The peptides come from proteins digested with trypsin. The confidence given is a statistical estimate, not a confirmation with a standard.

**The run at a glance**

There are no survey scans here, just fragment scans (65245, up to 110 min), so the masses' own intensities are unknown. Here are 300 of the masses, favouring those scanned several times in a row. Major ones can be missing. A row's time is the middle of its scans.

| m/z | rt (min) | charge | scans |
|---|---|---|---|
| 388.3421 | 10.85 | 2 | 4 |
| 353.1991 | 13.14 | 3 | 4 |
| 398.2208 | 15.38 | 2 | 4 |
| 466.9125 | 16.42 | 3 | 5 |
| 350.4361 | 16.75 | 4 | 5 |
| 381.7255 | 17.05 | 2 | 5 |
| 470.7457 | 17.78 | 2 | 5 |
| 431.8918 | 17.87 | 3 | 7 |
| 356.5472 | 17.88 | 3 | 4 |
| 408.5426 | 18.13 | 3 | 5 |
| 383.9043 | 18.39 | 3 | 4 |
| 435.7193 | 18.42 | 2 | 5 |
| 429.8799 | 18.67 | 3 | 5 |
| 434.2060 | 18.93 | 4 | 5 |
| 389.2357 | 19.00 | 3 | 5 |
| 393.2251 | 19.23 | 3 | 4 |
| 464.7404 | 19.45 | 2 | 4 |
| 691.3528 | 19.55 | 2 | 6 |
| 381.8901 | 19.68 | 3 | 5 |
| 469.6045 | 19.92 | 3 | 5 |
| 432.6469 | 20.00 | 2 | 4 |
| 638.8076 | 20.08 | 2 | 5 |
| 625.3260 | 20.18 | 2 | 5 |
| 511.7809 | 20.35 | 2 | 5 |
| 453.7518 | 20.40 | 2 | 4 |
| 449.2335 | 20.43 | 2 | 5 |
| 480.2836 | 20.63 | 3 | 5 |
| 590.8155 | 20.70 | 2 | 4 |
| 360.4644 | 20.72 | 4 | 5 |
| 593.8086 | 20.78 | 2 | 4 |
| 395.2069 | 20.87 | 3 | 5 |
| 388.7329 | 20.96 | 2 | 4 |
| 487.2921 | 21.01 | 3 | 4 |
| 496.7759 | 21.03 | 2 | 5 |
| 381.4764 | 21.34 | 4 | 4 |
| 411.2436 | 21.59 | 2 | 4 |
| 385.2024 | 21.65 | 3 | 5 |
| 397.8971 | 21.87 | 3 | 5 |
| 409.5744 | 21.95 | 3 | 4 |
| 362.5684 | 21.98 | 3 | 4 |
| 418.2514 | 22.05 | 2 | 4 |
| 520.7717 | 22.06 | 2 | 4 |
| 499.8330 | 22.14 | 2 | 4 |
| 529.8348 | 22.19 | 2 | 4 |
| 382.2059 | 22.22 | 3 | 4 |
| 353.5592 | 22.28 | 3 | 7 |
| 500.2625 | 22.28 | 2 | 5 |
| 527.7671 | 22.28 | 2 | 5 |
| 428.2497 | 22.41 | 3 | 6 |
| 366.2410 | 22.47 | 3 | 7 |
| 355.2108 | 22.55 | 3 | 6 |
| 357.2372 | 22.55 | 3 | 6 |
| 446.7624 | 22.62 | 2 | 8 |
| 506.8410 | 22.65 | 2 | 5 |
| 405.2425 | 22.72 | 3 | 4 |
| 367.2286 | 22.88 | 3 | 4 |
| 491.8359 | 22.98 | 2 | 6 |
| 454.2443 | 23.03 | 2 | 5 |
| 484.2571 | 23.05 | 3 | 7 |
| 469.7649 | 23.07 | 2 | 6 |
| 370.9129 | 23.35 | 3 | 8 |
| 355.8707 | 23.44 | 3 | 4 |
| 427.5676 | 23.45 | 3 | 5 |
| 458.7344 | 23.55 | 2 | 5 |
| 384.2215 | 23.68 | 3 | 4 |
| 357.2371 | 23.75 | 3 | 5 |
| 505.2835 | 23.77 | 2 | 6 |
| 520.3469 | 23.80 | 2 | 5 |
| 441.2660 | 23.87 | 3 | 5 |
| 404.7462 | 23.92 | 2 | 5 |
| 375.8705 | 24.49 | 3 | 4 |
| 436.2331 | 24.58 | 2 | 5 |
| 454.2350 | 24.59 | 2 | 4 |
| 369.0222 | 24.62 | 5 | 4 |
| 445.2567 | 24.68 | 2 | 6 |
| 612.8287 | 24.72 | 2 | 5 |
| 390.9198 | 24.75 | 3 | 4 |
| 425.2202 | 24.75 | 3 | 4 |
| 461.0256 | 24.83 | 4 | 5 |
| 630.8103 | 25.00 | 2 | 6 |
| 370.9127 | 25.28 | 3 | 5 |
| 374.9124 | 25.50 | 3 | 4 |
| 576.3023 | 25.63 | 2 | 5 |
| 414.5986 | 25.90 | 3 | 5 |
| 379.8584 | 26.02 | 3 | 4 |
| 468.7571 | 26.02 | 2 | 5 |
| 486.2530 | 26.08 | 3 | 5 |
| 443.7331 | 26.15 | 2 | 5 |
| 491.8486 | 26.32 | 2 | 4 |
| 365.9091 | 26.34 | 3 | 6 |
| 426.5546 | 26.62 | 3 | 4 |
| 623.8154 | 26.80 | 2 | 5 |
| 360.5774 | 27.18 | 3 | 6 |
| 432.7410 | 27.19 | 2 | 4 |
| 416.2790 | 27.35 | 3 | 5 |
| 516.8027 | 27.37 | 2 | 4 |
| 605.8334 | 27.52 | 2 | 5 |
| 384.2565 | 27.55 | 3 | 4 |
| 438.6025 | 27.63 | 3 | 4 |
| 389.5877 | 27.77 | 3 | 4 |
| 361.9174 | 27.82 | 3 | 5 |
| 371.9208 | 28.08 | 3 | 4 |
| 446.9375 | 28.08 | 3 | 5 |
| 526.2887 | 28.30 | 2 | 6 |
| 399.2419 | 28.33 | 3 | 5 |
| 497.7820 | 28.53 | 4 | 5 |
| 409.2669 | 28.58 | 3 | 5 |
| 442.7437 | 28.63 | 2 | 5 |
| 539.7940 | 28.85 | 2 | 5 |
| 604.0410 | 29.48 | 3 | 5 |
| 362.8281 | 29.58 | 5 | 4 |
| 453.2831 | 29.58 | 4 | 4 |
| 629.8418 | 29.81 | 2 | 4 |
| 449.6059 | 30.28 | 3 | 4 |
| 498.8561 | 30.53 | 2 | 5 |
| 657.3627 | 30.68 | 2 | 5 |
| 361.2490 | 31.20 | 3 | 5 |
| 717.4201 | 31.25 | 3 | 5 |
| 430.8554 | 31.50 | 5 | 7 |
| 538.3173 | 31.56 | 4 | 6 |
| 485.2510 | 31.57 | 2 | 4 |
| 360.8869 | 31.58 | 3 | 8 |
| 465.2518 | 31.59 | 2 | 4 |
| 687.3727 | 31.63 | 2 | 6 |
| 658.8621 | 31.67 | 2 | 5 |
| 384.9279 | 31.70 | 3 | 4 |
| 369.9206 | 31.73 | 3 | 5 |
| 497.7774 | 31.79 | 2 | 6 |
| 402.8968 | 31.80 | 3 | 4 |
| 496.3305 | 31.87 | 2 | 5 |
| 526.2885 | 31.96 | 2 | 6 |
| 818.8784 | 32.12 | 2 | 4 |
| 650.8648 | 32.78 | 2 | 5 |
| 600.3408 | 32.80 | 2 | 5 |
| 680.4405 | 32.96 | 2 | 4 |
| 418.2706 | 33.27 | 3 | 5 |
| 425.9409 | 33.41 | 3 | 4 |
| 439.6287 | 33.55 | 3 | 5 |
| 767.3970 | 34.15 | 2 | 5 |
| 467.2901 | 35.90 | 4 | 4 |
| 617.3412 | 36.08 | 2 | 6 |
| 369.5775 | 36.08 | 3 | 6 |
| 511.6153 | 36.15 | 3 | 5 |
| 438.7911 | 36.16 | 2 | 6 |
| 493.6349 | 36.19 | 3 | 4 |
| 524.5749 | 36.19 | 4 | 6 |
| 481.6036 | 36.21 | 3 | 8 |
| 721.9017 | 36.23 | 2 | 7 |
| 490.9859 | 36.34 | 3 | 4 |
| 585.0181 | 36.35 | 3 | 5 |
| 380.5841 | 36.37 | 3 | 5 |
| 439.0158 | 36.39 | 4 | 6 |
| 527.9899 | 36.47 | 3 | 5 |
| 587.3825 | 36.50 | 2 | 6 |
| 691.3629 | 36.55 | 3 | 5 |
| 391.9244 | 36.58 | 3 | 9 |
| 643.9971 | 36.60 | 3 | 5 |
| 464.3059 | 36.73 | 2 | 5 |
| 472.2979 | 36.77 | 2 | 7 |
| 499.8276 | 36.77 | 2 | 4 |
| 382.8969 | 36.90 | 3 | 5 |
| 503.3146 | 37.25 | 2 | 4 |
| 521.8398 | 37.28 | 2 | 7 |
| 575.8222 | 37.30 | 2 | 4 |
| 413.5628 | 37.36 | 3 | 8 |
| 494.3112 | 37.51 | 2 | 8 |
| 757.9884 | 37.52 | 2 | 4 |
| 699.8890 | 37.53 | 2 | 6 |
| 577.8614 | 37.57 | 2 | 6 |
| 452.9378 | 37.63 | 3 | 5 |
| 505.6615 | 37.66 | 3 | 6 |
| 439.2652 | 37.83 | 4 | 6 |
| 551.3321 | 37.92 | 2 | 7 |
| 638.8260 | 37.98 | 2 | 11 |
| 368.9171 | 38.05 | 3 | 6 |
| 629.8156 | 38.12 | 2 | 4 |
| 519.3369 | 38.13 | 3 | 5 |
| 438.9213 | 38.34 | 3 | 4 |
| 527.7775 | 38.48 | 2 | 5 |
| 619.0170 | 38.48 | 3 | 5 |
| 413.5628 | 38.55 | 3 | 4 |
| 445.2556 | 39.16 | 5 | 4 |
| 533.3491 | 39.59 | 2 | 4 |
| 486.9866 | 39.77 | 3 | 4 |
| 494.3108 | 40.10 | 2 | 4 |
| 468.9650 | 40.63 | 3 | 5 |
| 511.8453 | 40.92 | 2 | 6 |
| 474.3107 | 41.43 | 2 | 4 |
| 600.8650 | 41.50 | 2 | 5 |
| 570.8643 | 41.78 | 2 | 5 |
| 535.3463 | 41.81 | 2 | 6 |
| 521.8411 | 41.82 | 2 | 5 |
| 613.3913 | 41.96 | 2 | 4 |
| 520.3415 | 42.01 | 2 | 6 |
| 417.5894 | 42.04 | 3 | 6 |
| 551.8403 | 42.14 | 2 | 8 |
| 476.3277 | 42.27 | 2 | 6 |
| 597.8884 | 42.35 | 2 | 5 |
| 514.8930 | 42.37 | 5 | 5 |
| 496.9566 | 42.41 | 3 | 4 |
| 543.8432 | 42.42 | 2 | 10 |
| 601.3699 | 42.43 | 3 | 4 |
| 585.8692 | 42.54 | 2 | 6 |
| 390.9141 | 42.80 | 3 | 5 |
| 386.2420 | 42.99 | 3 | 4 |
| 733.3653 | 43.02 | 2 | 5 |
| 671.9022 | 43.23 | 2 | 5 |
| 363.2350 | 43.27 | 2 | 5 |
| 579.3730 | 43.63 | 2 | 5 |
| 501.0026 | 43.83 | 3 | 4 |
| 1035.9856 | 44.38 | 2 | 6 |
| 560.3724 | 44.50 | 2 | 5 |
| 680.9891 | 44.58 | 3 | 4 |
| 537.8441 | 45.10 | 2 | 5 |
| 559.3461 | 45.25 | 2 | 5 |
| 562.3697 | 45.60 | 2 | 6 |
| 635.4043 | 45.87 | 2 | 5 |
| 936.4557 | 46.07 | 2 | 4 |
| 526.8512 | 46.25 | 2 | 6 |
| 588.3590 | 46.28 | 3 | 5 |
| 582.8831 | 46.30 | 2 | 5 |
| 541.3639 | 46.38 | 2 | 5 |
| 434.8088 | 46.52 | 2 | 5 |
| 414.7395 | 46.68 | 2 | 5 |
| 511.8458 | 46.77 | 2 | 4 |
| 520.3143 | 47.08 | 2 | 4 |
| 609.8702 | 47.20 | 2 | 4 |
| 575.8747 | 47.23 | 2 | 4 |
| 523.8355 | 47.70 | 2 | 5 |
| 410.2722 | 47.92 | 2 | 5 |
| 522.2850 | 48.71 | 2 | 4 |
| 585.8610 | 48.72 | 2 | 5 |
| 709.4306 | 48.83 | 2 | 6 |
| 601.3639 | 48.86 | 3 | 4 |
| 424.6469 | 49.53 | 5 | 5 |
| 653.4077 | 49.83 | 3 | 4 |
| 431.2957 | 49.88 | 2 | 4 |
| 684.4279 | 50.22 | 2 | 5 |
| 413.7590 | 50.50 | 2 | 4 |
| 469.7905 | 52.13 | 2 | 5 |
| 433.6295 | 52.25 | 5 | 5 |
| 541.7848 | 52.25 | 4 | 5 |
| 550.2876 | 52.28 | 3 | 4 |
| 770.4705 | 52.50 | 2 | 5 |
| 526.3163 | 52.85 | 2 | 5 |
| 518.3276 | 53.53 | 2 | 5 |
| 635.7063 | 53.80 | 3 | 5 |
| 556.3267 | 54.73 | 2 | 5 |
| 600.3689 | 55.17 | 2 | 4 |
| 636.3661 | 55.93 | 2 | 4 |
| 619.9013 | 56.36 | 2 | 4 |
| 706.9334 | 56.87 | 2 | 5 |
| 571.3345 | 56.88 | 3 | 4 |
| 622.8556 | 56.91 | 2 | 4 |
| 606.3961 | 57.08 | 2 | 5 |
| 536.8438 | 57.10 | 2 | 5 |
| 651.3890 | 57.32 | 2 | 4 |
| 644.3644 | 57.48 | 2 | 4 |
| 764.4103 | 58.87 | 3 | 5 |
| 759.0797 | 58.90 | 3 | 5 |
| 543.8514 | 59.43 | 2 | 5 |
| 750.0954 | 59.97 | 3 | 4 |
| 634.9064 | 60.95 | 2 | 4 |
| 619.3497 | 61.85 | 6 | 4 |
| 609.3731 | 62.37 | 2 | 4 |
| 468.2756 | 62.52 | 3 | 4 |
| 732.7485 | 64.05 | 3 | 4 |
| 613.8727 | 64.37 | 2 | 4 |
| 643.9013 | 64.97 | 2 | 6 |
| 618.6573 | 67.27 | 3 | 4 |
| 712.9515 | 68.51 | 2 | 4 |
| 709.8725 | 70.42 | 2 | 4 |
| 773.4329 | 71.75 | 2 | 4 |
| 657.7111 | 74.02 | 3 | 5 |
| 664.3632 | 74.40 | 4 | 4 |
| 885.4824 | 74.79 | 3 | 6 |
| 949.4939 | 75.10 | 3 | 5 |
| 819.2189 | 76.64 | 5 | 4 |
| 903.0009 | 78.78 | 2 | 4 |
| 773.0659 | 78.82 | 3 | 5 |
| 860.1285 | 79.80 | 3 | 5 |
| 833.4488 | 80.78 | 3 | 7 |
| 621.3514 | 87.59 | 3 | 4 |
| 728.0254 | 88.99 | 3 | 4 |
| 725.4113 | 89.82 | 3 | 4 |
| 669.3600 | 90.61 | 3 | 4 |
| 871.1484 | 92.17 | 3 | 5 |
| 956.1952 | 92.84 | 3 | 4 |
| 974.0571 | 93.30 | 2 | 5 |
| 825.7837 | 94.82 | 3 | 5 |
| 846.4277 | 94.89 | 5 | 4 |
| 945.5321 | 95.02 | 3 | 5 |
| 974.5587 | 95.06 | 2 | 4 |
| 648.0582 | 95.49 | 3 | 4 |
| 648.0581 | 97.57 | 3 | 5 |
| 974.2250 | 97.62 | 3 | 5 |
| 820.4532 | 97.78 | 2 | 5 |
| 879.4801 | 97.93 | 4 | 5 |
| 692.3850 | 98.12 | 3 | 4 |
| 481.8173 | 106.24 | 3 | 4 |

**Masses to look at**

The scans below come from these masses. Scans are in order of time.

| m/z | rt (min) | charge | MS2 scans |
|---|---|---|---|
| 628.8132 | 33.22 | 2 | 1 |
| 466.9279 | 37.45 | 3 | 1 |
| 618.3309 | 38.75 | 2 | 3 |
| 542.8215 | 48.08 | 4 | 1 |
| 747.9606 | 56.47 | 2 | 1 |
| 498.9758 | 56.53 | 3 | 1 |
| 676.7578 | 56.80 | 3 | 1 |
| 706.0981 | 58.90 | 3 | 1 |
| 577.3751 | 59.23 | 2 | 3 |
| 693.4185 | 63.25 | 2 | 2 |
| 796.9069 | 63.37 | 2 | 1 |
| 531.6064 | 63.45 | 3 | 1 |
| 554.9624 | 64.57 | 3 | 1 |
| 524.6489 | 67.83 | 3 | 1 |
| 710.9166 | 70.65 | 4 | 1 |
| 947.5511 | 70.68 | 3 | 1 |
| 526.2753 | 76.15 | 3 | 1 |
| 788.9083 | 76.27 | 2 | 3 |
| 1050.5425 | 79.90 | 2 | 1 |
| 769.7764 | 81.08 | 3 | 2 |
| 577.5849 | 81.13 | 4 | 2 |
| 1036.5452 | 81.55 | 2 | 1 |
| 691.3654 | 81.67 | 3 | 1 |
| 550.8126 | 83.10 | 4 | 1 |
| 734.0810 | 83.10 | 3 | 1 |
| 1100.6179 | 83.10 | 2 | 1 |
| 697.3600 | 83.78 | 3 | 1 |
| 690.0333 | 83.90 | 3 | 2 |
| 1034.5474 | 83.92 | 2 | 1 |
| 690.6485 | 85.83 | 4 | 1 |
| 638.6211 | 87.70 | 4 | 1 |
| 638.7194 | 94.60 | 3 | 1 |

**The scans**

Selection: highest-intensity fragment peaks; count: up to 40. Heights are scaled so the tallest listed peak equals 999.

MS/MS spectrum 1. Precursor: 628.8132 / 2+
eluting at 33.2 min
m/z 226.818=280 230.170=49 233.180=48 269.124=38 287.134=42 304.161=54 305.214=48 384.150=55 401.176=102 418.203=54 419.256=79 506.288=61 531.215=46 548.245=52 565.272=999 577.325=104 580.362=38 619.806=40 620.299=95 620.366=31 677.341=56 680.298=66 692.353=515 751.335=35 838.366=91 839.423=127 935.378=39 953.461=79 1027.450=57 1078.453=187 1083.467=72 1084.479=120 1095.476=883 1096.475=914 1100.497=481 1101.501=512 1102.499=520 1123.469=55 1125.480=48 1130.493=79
Fragment annotation: {"304.161": "y2+ +ER", "418.203": "y3+ +N", "565.272": "y4+ +F", "680.298": "y5+ +D", "751.335": "y6+ +A", "838.366": "y7+ +S", "419.256": "b1+ +[TMTpro]-N", "506.288": "b2+ +S", "577.325": "b3+ +A", "692.353": "b4+ +D", "839.423": "b5+ +F", "953.461": "b6+ +N", "287.134": "y2-NH3+", "401.176": "y3-NH3+", "548.245": "y4-NH3+", "619.806": "precursor-H2O++", "620.299": "precursor-NH3++", "305.214": "cleaved tag"}
Candidate sequences: {"[TMTpro]-NSADFNER": "99%"}

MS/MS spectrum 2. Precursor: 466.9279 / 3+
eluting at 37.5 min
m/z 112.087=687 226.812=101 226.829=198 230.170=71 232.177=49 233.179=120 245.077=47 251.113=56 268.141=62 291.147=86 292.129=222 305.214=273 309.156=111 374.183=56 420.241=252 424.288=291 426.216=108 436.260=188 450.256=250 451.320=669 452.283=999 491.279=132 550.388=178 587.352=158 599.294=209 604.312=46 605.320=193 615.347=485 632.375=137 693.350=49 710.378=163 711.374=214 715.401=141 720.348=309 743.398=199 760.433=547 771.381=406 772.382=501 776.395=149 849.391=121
Fragment annotation: {"451.320": "y1+ +K[TMTpro]", "550.388": "y2+ +V", "420.241": "b1+ +[TMTpro]-D", "491.279": "b2+ +A", "605.320": "b3+ +N", "720.348": "b4+ +D", "849.391": "b5+ +E", "305.214": "cleaved tag"}
Candidate sequences: {"[TMTpro]-DANDEVK[TMTpro]": "99%"}

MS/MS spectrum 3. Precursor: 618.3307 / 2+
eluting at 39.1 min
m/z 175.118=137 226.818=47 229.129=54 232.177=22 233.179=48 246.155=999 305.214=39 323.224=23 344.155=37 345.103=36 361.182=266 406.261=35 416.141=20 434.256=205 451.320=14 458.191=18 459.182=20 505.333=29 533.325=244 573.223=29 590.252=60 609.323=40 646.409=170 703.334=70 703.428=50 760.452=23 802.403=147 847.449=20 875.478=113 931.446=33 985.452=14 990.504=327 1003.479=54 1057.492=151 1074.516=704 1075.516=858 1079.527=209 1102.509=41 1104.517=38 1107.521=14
Fragment annotation: {"175.118": "y1+ +R", "246.155": "y2+ +A", "361.182": "y3+ +D", "590.252": "y6+ +GGD", "703.334": "y7+ +I", "802.403": "y8+ +V", "434.256": "b1+ +[TMTpro]-E", "533.325": "b2+ +V", "646.409": "b3+ +I", "703.428": "b4+ +G", "760.452": "b5+ +G", "875.478": "b6+ +D", "990.504": "b7+ +D", "229.129": "y2-NH3+", "344.155": "y3-NH3+", "459.182": "y4-NH3+", "573.223": "y6-NH3+", "406.261": "a1+", "505.333": "a2+", "609.323": "precursor-H2O++", "345.103": "int GGDD", "305.214": "cleaved tag"}
Candidate sequences: {"[TMTpro]-EVIGGDDAR": "99%"}

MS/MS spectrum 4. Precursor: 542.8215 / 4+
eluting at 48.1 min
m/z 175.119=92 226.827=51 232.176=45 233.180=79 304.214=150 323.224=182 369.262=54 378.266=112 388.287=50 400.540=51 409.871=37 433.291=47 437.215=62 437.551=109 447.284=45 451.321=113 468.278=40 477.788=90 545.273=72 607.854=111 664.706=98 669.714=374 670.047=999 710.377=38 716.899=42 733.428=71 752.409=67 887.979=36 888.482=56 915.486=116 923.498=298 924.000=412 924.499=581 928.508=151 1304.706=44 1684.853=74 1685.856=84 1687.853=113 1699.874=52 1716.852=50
Fragment annotation: {"175.119": "y1+ +R", "304.214": "y2++ +K[TMTpro]", "477.788": "y5++ +AFE", "369.262": "b1++ +[TMTpro]-K[TMTpro]", "433.291": "b2++ +Q", "607.854": "b5++ +YGE", "716.899": "b7++ +AF"}
Candidate sequences: {"[TMTpro]-K[TMTpro]QYGEAFEK[TMTpro]R": "90%"}

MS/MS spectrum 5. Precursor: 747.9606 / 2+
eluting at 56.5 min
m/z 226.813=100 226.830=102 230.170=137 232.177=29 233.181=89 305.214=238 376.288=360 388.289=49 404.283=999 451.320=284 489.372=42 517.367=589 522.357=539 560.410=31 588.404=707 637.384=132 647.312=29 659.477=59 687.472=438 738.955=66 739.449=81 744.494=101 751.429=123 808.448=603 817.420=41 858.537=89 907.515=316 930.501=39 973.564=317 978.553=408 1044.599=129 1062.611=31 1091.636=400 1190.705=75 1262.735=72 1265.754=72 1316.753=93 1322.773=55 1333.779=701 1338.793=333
Fragment annotation: {"451.320": "y1+ +K[TMTpro]", "522.357": "y2+ +A", "637.384": "y3+ +D", "751.429": "y4+ +N", "808.448": "y5+ +G", "907.515": "y6+ +V", "978.553": "y7+ +A", "1091.636": "y8+ +I", "404.283": "b1+ +[TMTpro]-V", "517.367": "b2+ +I", "588.404": "b3+ +A", "687.472": "b4+ +V", "744.494": "b5+ +G", "858.537": "b6+ +N", "973.564": "b7+ +D", "1044.599": "b8+ +A", "376.288": "a1+", "489.372": "a2+", "560.410": "a3+", "659.477": "a4+", "738.955": "precursor-H2O++", "739.449": "precursor-NH3++", "305.214": "cleaved tag"}
Candidate sequences: {"[TMTpro]-VIAVGNDAK[TMTpro]": "99%"}

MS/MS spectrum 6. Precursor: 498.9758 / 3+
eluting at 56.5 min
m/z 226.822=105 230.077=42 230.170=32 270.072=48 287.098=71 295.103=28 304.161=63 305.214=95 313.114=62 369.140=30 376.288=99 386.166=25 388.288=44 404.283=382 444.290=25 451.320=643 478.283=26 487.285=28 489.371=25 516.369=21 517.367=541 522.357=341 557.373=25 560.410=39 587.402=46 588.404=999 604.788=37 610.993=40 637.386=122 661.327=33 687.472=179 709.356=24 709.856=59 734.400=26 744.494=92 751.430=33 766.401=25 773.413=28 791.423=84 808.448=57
Same neutral mass as scan 5, in a different charge state and at about the same time. The peaks in common include scan 5's b3+, b4+, b5+, y1+, y2+, y3+, y4+ and y5+.
Fragment annotation: {"451.320": "y1+ +K[TMTpro]", "522.357": "y2+ +A", "637.386": "y3+ +D", "751.430": "y4+ +N", "808.448": "y5+ +G", "404.283": "b1+ +[TMTpro]-V", "517.367": "b2+ +I", "588.404": "b3+ +A", "687.472": "b4+ +V", "744.494": "b5+ +G", "734.400": "y4-NH3+", "791.423": "y5-NH3+", "376.288": "a1+", "489.371": "a2+", "560.410": "a3+", "230.077": "int ND", "287.098": "int GND", "386.166": "int VGND", "305.214": "cleaved tag"}
Candidate sequences: {"[TMTpro]-VIAVGNDAK[TMTpro]": "99%"}

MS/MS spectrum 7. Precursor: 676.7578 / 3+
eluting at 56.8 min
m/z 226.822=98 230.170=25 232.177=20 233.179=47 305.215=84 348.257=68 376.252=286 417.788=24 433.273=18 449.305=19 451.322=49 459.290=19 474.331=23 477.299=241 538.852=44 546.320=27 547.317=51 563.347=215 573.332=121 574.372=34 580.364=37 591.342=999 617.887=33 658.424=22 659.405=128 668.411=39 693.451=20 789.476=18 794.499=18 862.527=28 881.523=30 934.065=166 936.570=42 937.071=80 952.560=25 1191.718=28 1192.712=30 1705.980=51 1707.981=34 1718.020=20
Fragment annotation: {"451.322": "y1+ +K[TMTpro]", "580.364": "y2+ +E", "693.451": "y3+ +I", "794.499": "y4+ +T", "881.523": "y5+ +S", "952.560": "y6+ +A", "417.788": "b2++ +[TMTpro]-PK[TMTpro]", "474.331": "b3++ +I", "538.852": "b4++ +E", "574.372": "b5++ +A", "617.887": "b6++ +S", "668.411": "b7++ +T", "789.476": "b9++ +IE", "659.405": "b7-H2O++", "305.215": "cleaved tag"}
Candidate sequences: {"[TMTpro]-PK[TMTpro]IEASTIEK[TMTpro]": "99%"}

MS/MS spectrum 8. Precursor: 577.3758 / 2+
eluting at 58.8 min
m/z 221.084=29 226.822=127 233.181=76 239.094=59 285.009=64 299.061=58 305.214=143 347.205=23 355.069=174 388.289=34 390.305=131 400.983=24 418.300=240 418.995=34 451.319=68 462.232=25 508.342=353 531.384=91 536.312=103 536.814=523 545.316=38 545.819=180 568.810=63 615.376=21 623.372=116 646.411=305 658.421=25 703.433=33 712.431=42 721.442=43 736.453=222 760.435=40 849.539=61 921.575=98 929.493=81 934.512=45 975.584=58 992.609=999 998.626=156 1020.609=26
Fragment annotation: -
Candidate sequences: not identified

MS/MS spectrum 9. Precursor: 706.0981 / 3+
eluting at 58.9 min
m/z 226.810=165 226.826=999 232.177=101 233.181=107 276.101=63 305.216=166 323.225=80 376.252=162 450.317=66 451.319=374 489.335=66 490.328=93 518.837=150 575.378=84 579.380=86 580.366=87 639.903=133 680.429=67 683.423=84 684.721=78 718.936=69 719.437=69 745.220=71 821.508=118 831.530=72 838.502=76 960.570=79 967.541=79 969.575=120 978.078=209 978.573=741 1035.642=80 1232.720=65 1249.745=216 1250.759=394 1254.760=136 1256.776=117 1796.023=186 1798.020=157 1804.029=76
Fragment annotation: {"451.319": "y1+ +K[TMTpro]", "579.380": "y2+ +Q", "680.429": "y3+ +T", "838.502": "y5+ +SA", "967.541": "y6+ +E", "490.328": "b3++ +[TMTpro]-LK[TMTpro]Q[Deamidated]", "518.837": "b4++ +G", "575.378": "b5++ +I", "639.903": "b6++ +E", "683.423": "b7++ +S", "718.936": "b8++ +A", "305.216": "cleaved tag", "719.437": "b8++ M+1"}
Candidate sequences: {"[TMTpro]-LK[TMTpro]Q[Deamidated]GIESATQK[TMTpro]": "95%"}

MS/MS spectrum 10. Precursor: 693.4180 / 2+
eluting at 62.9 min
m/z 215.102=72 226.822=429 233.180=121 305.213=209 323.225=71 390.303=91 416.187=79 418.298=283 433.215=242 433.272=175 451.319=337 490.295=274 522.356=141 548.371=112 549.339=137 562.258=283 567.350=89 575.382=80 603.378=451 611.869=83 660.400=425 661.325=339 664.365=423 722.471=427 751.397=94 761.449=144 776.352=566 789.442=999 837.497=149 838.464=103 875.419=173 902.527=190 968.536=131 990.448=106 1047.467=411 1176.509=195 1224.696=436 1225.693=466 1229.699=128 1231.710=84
Fragment annotation: {"451.319": "y1+ +K[TMTpro]", "522.356": "y2+ +A", "722.471": "y4+ +SI", "837.497": "y5+ +D", "968.536": "y6+ +M", "418.298": "b1+ +[TMTpro]-L", "549.339": "b2+ +M", "664.365": "b3+ +D", "751.397": "b4+ +S", "390.303": "a1+", "305.213": "cleaved tag"}
Candidate sequences: {"[TMTpro]-LMDSIAK[TMTpro]": "99%"}

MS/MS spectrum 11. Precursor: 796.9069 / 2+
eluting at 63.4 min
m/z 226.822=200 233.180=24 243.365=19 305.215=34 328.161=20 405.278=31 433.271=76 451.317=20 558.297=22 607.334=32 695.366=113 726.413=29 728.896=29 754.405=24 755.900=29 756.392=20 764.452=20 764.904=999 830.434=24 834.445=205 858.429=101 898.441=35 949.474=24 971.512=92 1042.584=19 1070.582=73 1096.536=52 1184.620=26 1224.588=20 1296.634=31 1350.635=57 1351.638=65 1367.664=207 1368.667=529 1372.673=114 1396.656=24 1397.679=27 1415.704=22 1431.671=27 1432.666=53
Fragment annotation: {"898.441": "y7+", "433.271": "b1+ +[TMTpro]-Q", "695.366": "b3+ +FD", "858.429": "b4+ +Y", "971.512": "b5+ +L", "1070.582": "b6+ +V", "1184.620": "b7+ +N", "558.297": "y5-CH4SO+", "834.445": "y7-CH4SO+", "949.474": "y8-CH4SO+", "1096.536": "y9-CH4SO+", "405.278": "a1+", "830.434": "a4+", "1042.584": "a6+", "764.904": "precursor-CH4SO++", "305.215": "cleaved tag"}
Candidate sequences: {"[TMTpro]-QFDYLVNSM[Oxidation]R": "99%"}

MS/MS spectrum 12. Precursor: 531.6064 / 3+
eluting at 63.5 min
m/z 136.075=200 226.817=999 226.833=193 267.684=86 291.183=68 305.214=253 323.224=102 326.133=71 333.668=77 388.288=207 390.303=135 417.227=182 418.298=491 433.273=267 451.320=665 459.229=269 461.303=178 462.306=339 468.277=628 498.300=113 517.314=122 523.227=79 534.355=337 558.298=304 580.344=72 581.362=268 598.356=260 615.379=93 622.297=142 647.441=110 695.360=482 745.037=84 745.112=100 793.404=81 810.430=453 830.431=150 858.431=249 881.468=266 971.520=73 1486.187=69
The same neutral mass as scan 11, in a different charge state and at about the same time. Shared peaks include that scan's b1+, b3+, b4+ and b5+.
Fragment annotation: {"523.227": "y4+", "622.297": "y5+ +V", "433.273": "b1+ +[TMTpro]-Q", "580.344": "b2+ +F", "695.360": "b3+ +D", "858.431": "b4+ +Y", "971.520": "b5+ +L", "459.229": "y4-CH4SO+", "558.298": "y5-CH4SO+", "830.431": "a4+", "136.075": "imm Y", "305.214": "cleaved tag"}
Candidate sequences: {"[TMTpro]-QFDYLVNSM[Oxidation]R": "99%"}

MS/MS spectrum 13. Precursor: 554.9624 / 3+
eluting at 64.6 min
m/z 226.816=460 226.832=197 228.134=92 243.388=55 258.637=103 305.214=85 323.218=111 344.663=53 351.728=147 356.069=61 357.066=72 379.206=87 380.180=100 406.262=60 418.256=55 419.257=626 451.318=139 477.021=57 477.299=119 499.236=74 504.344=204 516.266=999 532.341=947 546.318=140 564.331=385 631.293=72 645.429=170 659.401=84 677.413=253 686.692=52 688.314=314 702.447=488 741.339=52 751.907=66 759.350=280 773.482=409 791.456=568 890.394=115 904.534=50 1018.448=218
Fragment annotation: {"379.206": "y3+ +GFR", "516.266": "y4+ +H", "258.637": "y4++", "631.293": "y5+ +N[Deamidated]", "688.314": "y6+ +G", "344.663": "y6++", "759.350": "y7+ +A", "380.180": "y7++", "890.394": "y8+ +M", "1018.448": "y10+ +GA", "419.257": "b1+ +[TMTpro]-N", "532.341": "b2+ +I", "645.429": "b3+ +I", "702.447": "b4+ +G", "773.482": "b5+ +A", "904.534": "b6+ +M", "499.236": "y4-NH3+", "504.344": "a2+", "305.214": "cleaved tag"}
Candidate sequences: {"[TMTpro]-NIIGAMAGN[Deamidated]HGFR": "99%"}

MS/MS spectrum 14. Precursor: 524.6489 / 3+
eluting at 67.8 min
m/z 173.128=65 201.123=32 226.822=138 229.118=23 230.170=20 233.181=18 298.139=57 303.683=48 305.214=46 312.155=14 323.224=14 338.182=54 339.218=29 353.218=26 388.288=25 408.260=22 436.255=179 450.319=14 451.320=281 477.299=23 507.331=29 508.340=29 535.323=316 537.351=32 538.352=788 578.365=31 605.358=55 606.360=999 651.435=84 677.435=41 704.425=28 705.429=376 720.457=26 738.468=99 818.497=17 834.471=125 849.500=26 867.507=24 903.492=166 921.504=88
Fragment annotation: {"451.320": "y1+ +K[TMTpro]", "538.352": "y2+ +S", "651.435": "y3+ +L", "738.468": "y4+ +S", "867.507": "y5+ +E", "436.255": "b1+ +[TMTpro]-M", "535.323": "b2+ +V", "606.360": "b3+ +A", "705.429": "b4+ +V", "834.471": "b5+ +E", "921.504": "b6+ +S", "720.457": "y4-H2O+", "849.500": "y5-H2O+", "903.492": "b6-H2O+", "408.260": "a1+", "507.331": "a2+", "578.365": "a3+", "677.435": "a4+", "173.128": "int SL-CO", "201.123": "int SL", "229.118": "int VE", "305.214": "cleaved tag"}
Candidate sequences: {"[TMTpro]-MVAVESLSK[TMTpro]": "99%"}

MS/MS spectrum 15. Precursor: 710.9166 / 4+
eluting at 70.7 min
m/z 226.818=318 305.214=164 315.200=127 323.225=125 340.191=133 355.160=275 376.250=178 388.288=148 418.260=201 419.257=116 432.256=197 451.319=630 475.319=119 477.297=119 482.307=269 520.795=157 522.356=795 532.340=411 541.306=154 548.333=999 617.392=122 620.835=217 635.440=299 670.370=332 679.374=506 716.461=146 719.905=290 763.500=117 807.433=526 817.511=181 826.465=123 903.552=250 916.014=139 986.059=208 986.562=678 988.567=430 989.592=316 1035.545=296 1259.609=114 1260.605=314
Fragment annotation: {"451.319": "y1+ +K[TMTpro]", "522.356": "y2+ +A", "635.440": "y3+ +L", "763.500": "y4+ +Q", "989.592": "y6+ +PE", "903.552": "y11++", "376.250": "b1+ +[TMTpro]-A", "477.297": "b2+ +T", "548.333": "b3+ +A", "679.374": "b4+ +M", "807.433": "b5+ +Q", "1035.545": "b7+ +ID", "826.465": "b10++ +PSK[TMTpro]", "355.160": "int PEQ", "617.392": "int PSK[TMTpro]", "716.461": "int PSK[TMTpro]V", "817.511": "int PSK[TMTpro]VT", "305.214": "cleaved tag"}
Candidate sequences: {"[TMTpro]-ATAMQIDPSK[TMTpro]VTPEQLAK[TMTpro]": "99%"}

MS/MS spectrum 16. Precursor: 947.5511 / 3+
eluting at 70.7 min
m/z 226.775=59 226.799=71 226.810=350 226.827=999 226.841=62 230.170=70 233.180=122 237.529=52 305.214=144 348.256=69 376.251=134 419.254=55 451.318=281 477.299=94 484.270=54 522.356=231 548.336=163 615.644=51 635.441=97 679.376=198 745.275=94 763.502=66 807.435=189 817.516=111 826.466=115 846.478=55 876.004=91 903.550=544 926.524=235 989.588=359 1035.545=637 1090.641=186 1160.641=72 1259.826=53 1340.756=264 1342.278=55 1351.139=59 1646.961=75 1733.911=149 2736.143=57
Same neutral mass as scan 15, in a different charge state and at about the same time. Shared peaks include scan 15's b7+, b10++, y1+, y2+, y3+, y4+, y6+ and y11++.
Fragment annotation: {"451.318": "y1+ +K[TMTpro]", "522.356": "y2+ +A", "635.441": "y3+ +L", "763.502": "y4+ +Q", "989.588": "y6+ +PE", "1090.641": "y7+ +T", "903.550": "y11++", "376.251": "b1+ +[TMTpro]-A", "477.299": "b2+ +T", "548.336": "b3+ +A", "679.376": "b4+ +M", "807.435": "b5+ +Q", "1035.545": "b7+ +ID", "826.466": "b10++ +PSK[TMTpro]", "876.004": "b11++ +V", "926.524": "b12++ +T", "348.256": "a1+", "305.214": "cleaved tag"}
Candidate sequences: {"[TMTpro]-ATAMQIDPSK[TMTpro]VTPEQLAK[TMTpro]": "99%"}

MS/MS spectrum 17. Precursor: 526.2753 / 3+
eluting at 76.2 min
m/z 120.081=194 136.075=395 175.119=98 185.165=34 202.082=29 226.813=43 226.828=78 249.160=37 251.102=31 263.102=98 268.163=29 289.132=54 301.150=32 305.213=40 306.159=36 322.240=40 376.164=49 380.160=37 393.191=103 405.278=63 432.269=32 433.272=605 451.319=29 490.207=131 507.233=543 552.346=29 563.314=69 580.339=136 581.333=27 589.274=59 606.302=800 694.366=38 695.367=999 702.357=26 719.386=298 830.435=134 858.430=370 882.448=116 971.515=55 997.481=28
Compared with scan 12, the neutral mass is about 15.99 Da lighter. Recurring here: that scan's b1+, b2+, b3+, b4+ and b5+. Moved by the same mass: that scan's y4+ to 507.233, y5+ to 606.302.
Fragment annotation: {"175.119": "y1+ +R", "306.159": "y2+ +M", "393.191": "y3+ +S", "507.233": "y4+ +N", "606.302": "y5+ +V", "719.386": "y6+ +L", "882.448": "y7+ +Y", "997.481": "y8+ +D", "433.272": "b1+ +[TMTpro]-Q", "580.339": "b2+ +F", "695.367": "b3+ +D", "858.430": "b4+ +Y", "971.515": "b5+ +L", "289.132": "y2-NH3+", "376.164": "y3-NH3+", "490.207": "y4-NH3+", "589.274": "y5-NH3+", "702.357": "y6-NH3+", "563.314": "b2-NH3+", "405.278": "a1+", "552.346": "a2+", "830.435": "a4+", "202.082": "int NS", "263.102": "int FD", "301.150": "int VNS", "120.081": "imm F", "136.075": "imm Y", "305.213": "cleaved tag"}
Candidate sequences: {"[TMTpro]-QFDYLVNSMR": "99%"}

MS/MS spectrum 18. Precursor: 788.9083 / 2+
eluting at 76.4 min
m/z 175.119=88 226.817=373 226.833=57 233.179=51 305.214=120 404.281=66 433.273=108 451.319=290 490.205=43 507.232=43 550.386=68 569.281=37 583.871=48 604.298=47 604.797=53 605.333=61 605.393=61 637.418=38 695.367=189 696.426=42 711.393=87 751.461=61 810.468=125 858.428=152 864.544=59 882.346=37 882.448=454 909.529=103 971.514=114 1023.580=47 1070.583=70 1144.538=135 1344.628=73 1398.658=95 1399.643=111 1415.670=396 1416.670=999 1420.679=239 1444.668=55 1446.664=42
The same neutral mass as scan 17, at another charge and at about the same time. The peaks in common include scan 17's b1+, b3+, b4+, b5+, y1+, y4+ and y7+.
Fragment annotation: {"175.119": "y1+ +R", "507.232": "y4+ +NSM", "882.448": "y7+ +YLV", "1144.538": "y9+ +FD", "433.273": "b1+ +[TMTpro]-Q", "695.367": "b3+ +FD", "858.428": "b4+ +Y", "971.514": "b5+ +L", "1070.583": "b6+ +V", "490.205": "y4-NH3+", "305.214": "cleaved tag"}
Candidate sequences: {"[TMTpro]-QFDYLVNSMR": "99%"}

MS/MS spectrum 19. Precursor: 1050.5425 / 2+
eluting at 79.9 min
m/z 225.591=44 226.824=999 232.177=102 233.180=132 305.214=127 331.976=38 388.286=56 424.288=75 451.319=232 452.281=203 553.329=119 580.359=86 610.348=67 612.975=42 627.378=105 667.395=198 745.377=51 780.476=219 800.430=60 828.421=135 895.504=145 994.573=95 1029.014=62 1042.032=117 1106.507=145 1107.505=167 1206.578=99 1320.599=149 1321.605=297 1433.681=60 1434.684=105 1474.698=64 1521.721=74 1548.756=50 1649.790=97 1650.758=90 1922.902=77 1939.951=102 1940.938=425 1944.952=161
Fragment annotation: {"451.319": "y1+ +K[TMTpro]", "580.359": "y2+ +E", "667.395": "y3+ +S", "780.476": "y4+ +L", "895.504": "y5+ +D", "994.573": "y6+ +V", "452.281": "b1+ +[TMTpro]-F", "553.329": "b2+ +T", "610.348": "b3+ +G", "828.421": "b4+ +W[Dioxidation]", "1106.507": "b6+ +YD", "1320.599": "b8+ +VD", "1433.681": "b9+ +L", "424.288": "a1+", "1042.032": "precursor-NH3++", "305.214": "cleaved tag", "1107.505": "b6+ M+1"}
Candidate sequences: {"[TMTpro]-FTGW[Dioxidation]YDVDLSEK[TMTpro]": "90%"}

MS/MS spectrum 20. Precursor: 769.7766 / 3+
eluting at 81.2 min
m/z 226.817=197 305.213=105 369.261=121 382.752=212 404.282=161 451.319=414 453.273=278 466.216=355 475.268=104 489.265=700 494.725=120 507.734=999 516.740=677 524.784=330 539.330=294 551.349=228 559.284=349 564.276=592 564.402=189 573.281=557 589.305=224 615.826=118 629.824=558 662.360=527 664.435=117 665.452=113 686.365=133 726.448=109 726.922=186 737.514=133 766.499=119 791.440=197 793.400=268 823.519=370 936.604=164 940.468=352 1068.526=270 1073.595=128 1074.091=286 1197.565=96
Fragment annotation: {"451.319": "y1+ +K[TMTpro]", "564.402": "y2+ +L", "665.452": "y3+ +T", "766.499": "y4+ +T", "823.519": "y5+ +G", "936.604": "y6+ +L", "466.216": "b6++", "516.740": "b7++ +T", "573.281": "b8++ +I", "629.824": "b9++ +I", "686.365": "b10++ +I", "507.734": "b7-H2O++", "564.276": "b8-H2O++", "305.213": "cleaved tag"}
Candidate sequences: {"[TMTpro]-EMHGGDTIIILGTTLK[TMTpro]": "99%"}

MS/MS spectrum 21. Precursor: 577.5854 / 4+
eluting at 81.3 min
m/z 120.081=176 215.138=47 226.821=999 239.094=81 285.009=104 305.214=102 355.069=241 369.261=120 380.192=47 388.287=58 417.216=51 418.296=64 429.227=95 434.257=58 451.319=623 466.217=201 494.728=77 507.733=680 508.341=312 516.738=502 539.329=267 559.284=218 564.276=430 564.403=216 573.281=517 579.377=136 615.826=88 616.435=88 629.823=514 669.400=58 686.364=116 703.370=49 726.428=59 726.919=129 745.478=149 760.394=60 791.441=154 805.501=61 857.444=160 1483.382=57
Same neutral mass as scan 20, at another charge and at about the same time. The peaks in common include scan 20's b6++, b7++, b8++, b9++, b10++, y1+ and y2+.
Fragment annotation: {"451.319": "y1+ +K[TMTpro]", "564.403": "y2+ +L", "434.257": "b1+ +[TMTpro]-E", "380.192": "b4++ +MHG", "466.217": "b6++ +GD", "516.738": "b7++ +T", "573.281": "b8++ +I", "629.823": "b9++ +I", "686.364": "b10++ +I", "805.501": "y5-H2O+", "507.733": "b7-H2O++", "564.276": "b8-H2O++", "215.138": "int TI", "305.214": "cleaved tag"}
Candidate sequences: {"[TMTpro]-EMHGGDTIIILGTTLK[TMTpro]": "99%"}

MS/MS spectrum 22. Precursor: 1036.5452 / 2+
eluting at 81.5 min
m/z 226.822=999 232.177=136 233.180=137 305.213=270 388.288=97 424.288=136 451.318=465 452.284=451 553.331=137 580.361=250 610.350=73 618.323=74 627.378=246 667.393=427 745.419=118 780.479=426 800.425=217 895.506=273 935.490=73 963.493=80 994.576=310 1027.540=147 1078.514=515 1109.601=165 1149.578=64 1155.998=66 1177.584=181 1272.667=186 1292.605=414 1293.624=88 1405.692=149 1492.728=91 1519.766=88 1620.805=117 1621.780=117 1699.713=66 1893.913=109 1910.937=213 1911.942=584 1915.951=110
Against scan 19, the neutral mass is about 27.99 Da lighter. Shared peaks include scan 19's b2+, b3+, y1+, y2+, y3+, y4+, y5+ and y6+. Moved by the same mass: that scan's b4+ to 800.425, b6+ to 1078.514, b8+ to 1292.605, b9+ to 1405.692.
Fragment annotation: {"451.318": "y1+ +K[TMTpro]", "580.361": "y2+ +E", "667.393": "y3+ +S", "780.479": "y4+ +L", "895.506": "y5+ +D", "994.576": "y6+ +V", "1109.601": "y7+ +D", "1272.667": "y8+ +Y", "1519.766": "y10+ +GW[Trp->Kynurenin]", "1620.805": "y11+ +T", "452.284": "b1+ +[TMTpro]-F", "553.331": "b2+ +T", "610.350": "b3+ +G", "800.425": "b4+ +W[Trp->Kynurenin]", "963.493": "b5+ +Y", "1078.514": "b6+ +D", "1177.584": "b7+ +V", "1292.605": "b8+ +D", "1405.692": "b9+ +L", "1492.728": "b10+ +S", "1621.780": "b11+ +E", "424.288": "a1+", "935.490": "a5+", "1027.540": "precursor-H2O++", "305.213": "cleaved tag"}
Candidate sequences: {"[TMTpro]-FTGW[Trp->Kynurenin]YDVDLSEK[TMTpro]": "90%"}

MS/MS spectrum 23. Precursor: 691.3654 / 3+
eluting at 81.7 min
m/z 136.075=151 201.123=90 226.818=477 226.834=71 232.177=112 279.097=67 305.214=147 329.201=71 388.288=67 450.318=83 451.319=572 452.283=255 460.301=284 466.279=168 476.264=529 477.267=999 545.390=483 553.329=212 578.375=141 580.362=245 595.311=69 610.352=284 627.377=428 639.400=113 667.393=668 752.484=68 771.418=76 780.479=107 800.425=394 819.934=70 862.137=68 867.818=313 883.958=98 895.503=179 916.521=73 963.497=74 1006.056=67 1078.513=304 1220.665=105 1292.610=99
The same neutral mass as scan 22, in a different charge state and at about the same time. The peaks in common include that scan's b5+, b6+, b8+, y1+, y2+, y3+, y4+ and y5+.
Fragment annotation: {"451.319": "y1+ +K[TMTpro]", "580.362": "y2+ +E", "667.393": "y3+ +S", "780.479": "y4+ +L", "895.503": "y5+ +D", "452.283": "b1+ +[TMTpro]-F", "553.329": "b2+ +T", "610.352": "b3+ +G", "800.425": "b4+ +W[Trp->Kynurenin]", "963.497": "b5+ +Y", "1078.513": "b6+ +D", "1292.610": "b8+ +VD", "136.075": "imm Y", "305.214": "cleaved tag"}
Candidate sequences: {"[TMTpro]-FTGW[Trp->Kynurenin]YDVDLSEK[TMTpro]": "90%"}

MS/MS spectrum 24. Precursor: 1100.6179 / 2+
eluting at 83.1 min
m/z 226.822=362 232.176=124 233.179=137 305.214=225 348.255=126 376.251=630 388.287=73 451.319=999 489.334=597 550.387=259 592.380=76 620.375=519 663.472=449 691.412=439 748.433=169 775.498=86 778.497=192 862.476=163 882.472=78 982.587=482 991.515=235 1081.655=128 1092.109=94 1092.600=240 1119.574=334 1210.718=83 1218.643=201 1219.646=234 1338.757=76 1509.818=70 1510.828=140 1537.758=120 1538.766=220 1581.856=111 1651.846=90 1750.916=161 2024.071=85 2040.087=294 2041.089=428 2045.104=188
Fragment annotation: {"451.319": "y1+ +K[TMTpro]", "550.387": "y2+ +V", "663.472": "y3+ +L", "778.497": "y4+ +D", "982.587": "y6+ +GF", "1081.655": "y7+ +V", "1338.757": "y9+ +EQ", "1509.818": "y11+ +GN", "376.251": "b1+ +[TMTpro]-A", "489.334": "b2+ +L", "620.375": "b3+ +M", "691.412": "b4+ +A", "748.433": "b5+ +G", "862.476": "b6+ +N", "991.515": "b7+ +E", "1119.574": "b8+ +Q", "1218.643": "b9+ +V", "1537.758": "b12+ +GFD", "348.255": "a1+", "592.380": "a3+", "1092.109": "precursor-NH3++", "305.214": "cleaved tag", "1219.646": "b9+ M+1", "1538.766": "b12+ M+1"}
Candidate sequences: {"[TMTpro]-ALMAGNEQVGFDLVK[TMTpro]": "99%"}

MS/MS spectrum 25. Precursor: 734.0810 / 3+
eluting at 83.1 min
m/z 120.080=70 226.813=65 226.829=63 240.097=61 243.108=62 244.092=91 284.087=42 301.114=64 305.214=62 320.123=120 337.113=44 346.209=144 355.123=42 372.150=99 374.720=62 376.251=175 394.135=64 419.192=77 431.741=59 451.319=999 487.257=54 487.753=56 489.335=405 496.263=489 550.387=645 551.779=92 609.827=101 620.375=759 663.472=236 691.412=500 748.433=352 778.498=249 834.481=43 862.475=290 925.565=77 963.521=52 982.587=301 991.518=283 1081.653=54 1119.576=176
The same neutral mass as scan 24, at another charge and at about the same time. Recurring here: that scan's b7+, b8+, y1+, y2+, y3+, y4+, y6+ and y7+.
Fragment annotation: {"451.319": "y1+ +K[TMTpro]", "550.387": "y2+ +V", "663.472": "y3+ +L", "778.498": "y4+ +D", "925.565": "y5+ +F", "982.587": "y6+ +G", "1081.653": "y7+ +V", "376.251": "b1+ +[TMTpro]-A", "489.335": "b2+ +L", "620.375": "b3+ +M", "691.412": "b4+ +A", "748.433": "b5+ +G", "862.475": "b6+ +N", "991.518": "b7+ +E", "1119.576": "b8+ +Q", "834.481": "a6+", "963.521": "a7+", "243.108": "int AGN", "244.092": "int NE", "301.114": "int GNE", "320.123": "int GFD", "372.150": "int NEQ", "419.192": "int VGFD", "120.080": "imm F", "305.214": "cleaved tag"}
Candidate sequences: {"[TMTpro]-ALMAGNEQVGFDLVK[TMTpro]": "99%"}

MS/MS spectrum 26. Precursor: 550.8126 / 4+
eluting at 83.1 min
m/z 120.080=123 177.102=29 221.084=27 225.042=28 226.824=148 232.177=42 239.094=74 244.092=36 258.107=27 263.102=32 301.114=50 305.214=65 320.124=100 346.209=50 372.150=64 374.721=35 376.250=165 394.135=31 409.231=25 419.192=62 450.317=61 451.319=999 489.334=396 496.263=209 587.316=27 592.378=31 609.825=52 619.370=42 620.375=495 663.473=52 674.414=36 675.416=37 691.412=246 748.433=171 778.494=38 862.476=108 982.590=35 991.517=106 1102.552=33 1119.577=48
The same neutral mass as scan 24, in a different charge state and at about the same time. The peaks in common include scan 24's b5+, b6+, b7+, b8+, y1+, y3+, y4+ and y6+.
Fragment annotation: {"451.319": "y1+ +K[TMTpro]", "663.473": "y3+ +LV", "778.494": "y4+ +D", "982.590": "y6+ +GF", "376.250": "b1+ +[TMTpro]-A", "489.334": "b2+ +L", "620.375": "b3+ +M", "691.412": "b4+ +A", "748.433": "b5+ +G", "862.476": "b6+ +N", "991.517": "b7+ +E", "1119.577": "b8+ +Q", "1102.552": "b8-NH3+", "592.378": "a3+", "244.092": "int NE", "258.107": "int EQ", "263.102": "int FD", "301.114": "int GNE", "320.124": "int GFD", "372.150": "int NEQ", "419.192": "int VGFD", "120.080": "imm F", "305.214": "cleaved tag"}
Candidate sequences: {"[TMTpro]-ALMAGNEQVGFDLVK[TMTpro]": "99%"}

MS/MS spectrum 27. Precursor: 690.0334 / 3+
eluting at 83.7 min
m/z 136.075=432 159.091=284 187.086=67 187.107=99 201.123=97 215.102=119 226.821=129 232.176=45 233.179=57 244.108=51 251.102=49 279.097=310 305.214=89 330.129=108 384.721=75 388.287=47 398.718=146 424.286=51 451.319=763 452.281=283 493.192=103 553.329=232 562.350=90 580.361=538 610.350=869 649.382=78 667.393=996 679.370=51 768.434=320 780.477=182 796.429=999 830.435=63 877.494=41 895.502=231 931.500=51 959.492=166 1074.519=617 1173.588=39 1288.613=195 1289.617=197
Against scan 23, the neutral mass is about 4.00 Da lighter. Shared peaks include scan 23's b1+, b2+, b3+, y1+, y2+, y3+, y4+ and y5+. Moved by the same mass: scan 23's b4+ to 796.429, b5+ to 959.492, b6+ to 1074.519, b8+ to 1288.613.
Fragment annotation: {"451.319": "y1+ +K[TMTpro]", "580.361": "y2+ +E", "667.393": "y3+ +S", "780.477": "y4+ +L", "895.502": "y5+ +D", "452.281": "b1+ +[TMTpro]-F", "553.329": "b2+ +T", "610.350": "b3+ +G", "796.429": "b4+ +W", "959.492": "b5+ +Y", "1074.519": "b6+ +D", "1173.588": "b7+ +V", "1288.613": "b8+ +D", "562.350": "y2-H2O+", "649.382": "y3-H2O+", "877.494": "y5-H2O+", "424.286": "a1+", "768.434": "a4+", "931.500": "a5+", "187.107": "int DV-CO", "201.123": "int LS", "215.102": "int DV", "244.108": "int GW", "251.102": "int YD-CO", "279.097": "int YD", "330.129": "int DVD", "493.192": "int YDVD", "136.075": "imm Y", "159.091": "imm W", "305.214": "cleaved tag", "1289.617": "b8+ M+1"}
Candidate sequences: {"[TMTpro]-FTGWYDVDLSEK[TMTpro]": "99%"}

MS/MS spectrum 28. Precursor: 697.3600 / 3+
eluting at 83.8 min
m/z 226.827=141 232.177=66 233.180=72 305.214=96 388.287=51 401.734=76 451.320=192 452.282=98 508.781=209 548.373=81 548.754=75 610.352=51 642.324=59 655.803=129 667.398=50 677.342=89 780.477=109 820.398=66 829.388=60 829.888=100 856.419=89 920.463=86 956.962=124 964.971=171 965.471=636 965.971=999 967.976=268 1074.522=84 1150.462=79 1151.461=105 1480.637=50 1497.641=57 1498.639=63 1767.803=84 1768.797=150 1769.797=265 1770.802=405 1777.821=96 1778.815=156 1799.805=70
Fragment annotation: {"451.320": "y1+ +K[TMTpro]", "667.398": "y3+ +SE", "780.477": "y4+ +L", "508.781": "y6++ +VD[Cation:Na]", "452.282": "b1+ +[TMTpro]-F", "610.352": "b3+ +TG", "1074.522": "b6+ +WYD", "305.214": "cleaved tag"}
Candidate sequences: {"[TMTpro]-FTGWYDVDLSEK[TMTpro] with a sodium ion in place of a proton (+21.982 Da); the site is not settled": "40%"}

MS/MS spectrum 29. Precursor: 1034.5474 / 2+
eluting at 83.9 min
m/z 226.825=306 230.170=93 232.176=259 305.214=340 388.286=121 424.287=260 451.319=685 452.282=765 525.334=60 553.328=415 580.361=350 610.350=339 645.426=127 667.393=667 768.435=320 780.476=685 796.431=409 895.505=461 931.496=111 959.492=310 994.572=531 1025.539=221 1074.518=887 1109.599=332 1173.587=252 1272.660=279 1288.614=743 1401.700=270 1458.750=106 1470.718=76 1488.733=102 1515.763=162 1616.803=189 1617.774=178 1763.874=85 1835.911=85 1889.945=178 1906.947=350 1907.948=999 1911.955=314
The same neutral mass as scan 27, in a different charge state and at about the same time. Shared peaks include that scan's b6+, b7+, b8+, y1+, y2+, y3+, y4+ and y5+.
Fragment annotation: {"451.319": "y1+ +K[TMTpro]", "580.361": "y2+ +E", "667.393": "y3+ +S", "780.476": "y4+ +L", "895.505": "y5+ +D", "994.572": "y6+ +V", "1109.599": "y7+ +D", "1272.660": "y8+ +Y", "1458.750": "y9+ +W", "1515.763": "y10+ +G", "1616.803": "y11+ +T", "452.282": "b1+ +[TMTpro]-F", "553.328": "b2+ +T", "610.350": "b3+ +G", "796.431": "b4+ +W", "959.492": "b5+ +Y", "1074.518": "b6+ +D", "1173.587": "b7+ +V", "1288.614": "b8+ +D", "1401.700": "b9+ +L", "1488.733": "b10+ +S", "1617.774": "b11+ +E", "1470.718": "b10-H2O+", "424.287": "a1+", "525.334": "a2+", "768.435": "a4+", "931.496": "a5+", "1025.539": "precursor-H2O++", "305.214": "cleaved tag"}
Candidate sequences: {"[TMTpro]-FTGWYDVDLSEK[TMTpro]": "99%"}

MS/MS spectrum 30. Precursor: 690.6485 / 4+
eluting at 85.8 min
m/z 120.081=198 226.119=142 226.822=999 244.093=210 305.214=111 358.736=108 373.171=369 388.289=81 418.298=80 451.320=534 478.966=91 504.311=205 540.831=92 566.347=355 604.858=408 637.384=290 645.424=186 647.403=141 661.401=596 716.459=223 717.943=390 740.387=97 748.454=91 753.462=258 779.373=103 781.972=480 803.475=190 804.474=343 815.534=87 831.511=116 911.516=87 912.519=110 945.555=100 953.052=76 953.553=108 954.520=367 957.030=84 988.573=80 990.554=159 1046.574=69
Fragment annotation: {"451.320": "y1+ +K[TMTpro]", "566.347": "y2+ +D", "637.384": "y3+ +A", "418.298": "b1+ +[TMTpro]-L", "540.831": "b4++ +DK[TMTpro]D", "604.858": "b5++ +Q", "661.401": "b6++ +L", "717.943": "b7++ +I", "753.462": "b8++ +A", "781.972": "b9++ +G", "831.511": "b10++ +V", "953.052": "b12++ +QD", "988.573": "b13++ +A", "244.093": "int DQ", "120.081": "imm F", "305.214": "cleaved tag", "953.553": "b12++ M+1"}
Candidate sequences: {"[TMTpro]-LDK[TMTpro]DQLIAGVQDAFADK[TMTpro]": "99%"}

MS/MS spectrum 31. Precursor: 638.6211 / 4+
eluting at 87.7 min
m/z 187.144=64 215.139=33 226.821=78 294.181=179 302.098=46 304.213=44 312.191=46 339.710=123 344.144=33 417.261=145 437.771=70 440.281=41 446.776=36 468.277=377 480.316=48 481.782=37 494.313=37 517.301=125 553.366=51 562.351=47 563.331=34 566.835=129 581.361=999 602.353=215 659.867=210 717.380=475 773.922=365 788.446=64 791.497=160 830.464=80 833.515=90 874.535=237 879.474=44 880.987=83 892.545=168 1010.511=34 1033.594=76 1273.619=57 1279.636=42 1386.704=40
Fragment annotation: {"304.213": "y2++ +K[TMTpro]R", "833.515": "y4+ +PE", "417.261": "y4++", "481.782": "y5++ +E", "1033.594": "y6+ +A", "517.301": "y6++", "566.835": "y7++ +V", "602.353": "y8++ +A", "659.867": "y9++ +D", "717.380": "y10++ +D", "773.922": "y11++ +L", "830.464": "y12++ +I", "880.987": "y13++ +T", "468.277": "b1+ +[TMTpro]-Y", "581.361": "b2+ +I", "791.497": "b4+ +PL", "892.545": "b5+ +T", "874.535": "b5-H2O+", "440.281": "a1+", "553.366": "a2+", "187.144": "int LT-CO", "215.139": "int LT", "294.181": "int PLT-H2O", "302.098": "int DDA", "312.191": "int PLT", "344.144": "int LDD", "562.351": "int EK[TMTpro]", "788.446": "int EPEK[TMTpro]"}
Candidate sequences: {"[TMTpro]-YIPLTILDDAVAEPEK[TMTpro]R": "99%"}

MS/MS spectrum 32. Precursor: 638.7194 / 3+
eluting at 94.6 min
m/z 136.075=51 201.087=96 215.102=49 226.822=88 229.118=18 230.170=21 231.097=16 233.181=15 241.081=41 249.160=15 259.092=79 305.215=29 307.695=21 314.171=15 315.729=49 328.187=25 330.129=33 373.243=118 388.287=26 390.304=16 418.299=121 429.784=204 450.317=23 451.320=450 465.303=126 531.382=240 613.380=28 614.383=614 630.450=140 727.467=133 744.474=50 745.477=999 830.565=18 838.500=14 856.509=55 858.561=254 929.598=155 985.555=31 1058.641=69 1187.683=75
Fragment annotation: {"451.320": "y1+ +K[TMTpro]", "614.383": "y2+ +Y", "307.695": "y2++", "727.467": "y3+ +L", "856.509": "y4+ +E", "985.555": "y5+ +E", "418.299": "b1+ +[TMTpro]-L", "531.382": "b2+ +I", "630.450": "b3+ +V", "745.477": "b4+ +D", "858.561": "b5+ +L", "929.598": "b6+ +A", "1058.641": "b7+ +E", "1187.683": "b8+ +E", "838.500": "y4-H2O+", "390.304": "a1+", "830.565": "a5+", "201.087": "int AE", "215.102": "int VD", "229.118": "int DL", "231.097": "int EE-CO", "241.081": "int EE-H2O", "259.092": "int EE", "314.171": "int LAE", "328.187": "int IVD", "330.129": "int AEE", "136.075": "imm Y", "305.215": "cleaved tag"}
Candidate sequences: {"[TMTpro]-LIVDLAEELYK[TMTpro]": "99%"}

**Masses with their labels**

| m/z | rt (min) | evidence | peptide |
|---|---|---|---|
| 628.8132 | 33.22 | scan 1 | [TMTpro]-NSADFNER |
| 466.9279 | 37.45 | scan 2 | [TMTpro]-DANDEVK[TMTpro] |
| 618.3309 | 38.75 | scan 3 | [TMTpro]-EVIGGDDAR |
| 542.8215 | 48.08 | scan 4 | [TMTpro]-K[TMTpro]QYGEAFEK[TMTpro]R |
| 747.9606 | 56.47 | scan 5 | [TMTpro]-VIAVGNDAK[TMTpro] |
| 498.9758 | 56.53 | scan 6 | [TMTpro]-VIAVGNDAK[TMTpro] |
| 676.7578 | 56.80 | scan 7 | [TMTpro]-PK[TMTpro]IEASTIEK[TMTpro] |
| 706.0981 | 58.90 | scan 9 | [TMTpro]-LK[TMTpro]Q[Deamidated]GIESATQK[TMTpro] |
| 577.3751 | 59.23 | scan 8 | unlabelled |
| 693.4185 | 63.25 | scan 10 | [TMTpro]-LMDSIAK[TMTpro] |
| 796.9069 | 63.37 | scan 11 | [TMTpro]-QFDYLVNSM[Oxidation]R |
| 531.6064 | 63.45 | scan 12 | [TMTpro]-QFDYLVNSM[Oxidation]R |
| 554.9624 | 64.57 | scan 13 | [TMTpro]-NIIGAMAGN[Deamidated]HGFR |
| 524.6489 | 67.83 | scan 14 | [TMTpro]-MVAVESLSK[TMTpro] |
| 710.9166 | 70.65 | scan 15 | [TMTpro]-ATAMQIDPSK[TMTpro]VTPEQLAK[TMTpro] |
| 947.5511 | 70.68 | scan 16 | [TMTpro]-ATAMQIDPSK[TMTpro]VTPEQLAK[TMTpro] |
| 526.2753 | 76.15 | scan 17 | [TMTpro]-QFDYLVNSMR |
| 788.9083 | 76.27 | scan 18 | [TMTpro]-QFDYLVNSMR |
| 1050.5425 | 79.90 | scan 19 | [TMTpro]-FTGW[Dioxidation]YDVDLSEK[TMTpro] |
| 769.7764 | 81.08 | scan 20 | [TMTpro]-EMHGGDTIIILGTTLK[TMTpro] |
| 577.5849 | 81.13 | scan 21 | [TMTpro]-EMHGGDTIIILGTTLK[TMTpro] |
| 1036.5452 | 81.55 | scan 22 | [TMTpro]-FTGW[Trp->Kynurenin]YDVDLSEK[TMTpro] |
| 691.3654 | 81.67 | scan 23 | [TMTpro]-FTGW[Trp->Kynurenin]YDVDLSEK[TMTpro] |
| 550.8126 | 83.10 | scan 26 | [TMTpro]-ALMAGNEQVGFDLVK[TMTpro] |
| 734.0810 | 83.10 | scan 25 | [TMTpro]-ALMAGNEQVGFDLVK[TMTpro] |
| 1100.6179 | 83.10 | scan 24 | [TMTpro]-ALMAGNEQVGFDLVK[TMTpro] |
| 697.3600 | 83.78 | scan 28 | [TMTpro]-FTGWYDVDLSEK[TMTpro] + a sodium ion in place of a proton (+21.982 Da) (site open) (only a guess) |
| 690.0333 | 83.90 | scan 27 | [TMTpro]-FTGWYDVDLSEK[TMTpro] |
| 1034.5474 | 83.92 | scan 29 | [TMTpro]-FTGWYDVDLSEK[TMTpro] |
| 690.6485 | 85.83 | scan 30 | [TMTpro]-LDK[TMTpro]DQLIAGVQDAFADK[TMTpro] |
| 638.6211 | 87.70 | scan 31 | [TMTpro]-YIPLTILDDAVAEPEK[TMTpro]R |
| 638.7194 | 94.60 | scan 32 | [TMTpro]-LIVDLAEELYK[TMTpro] |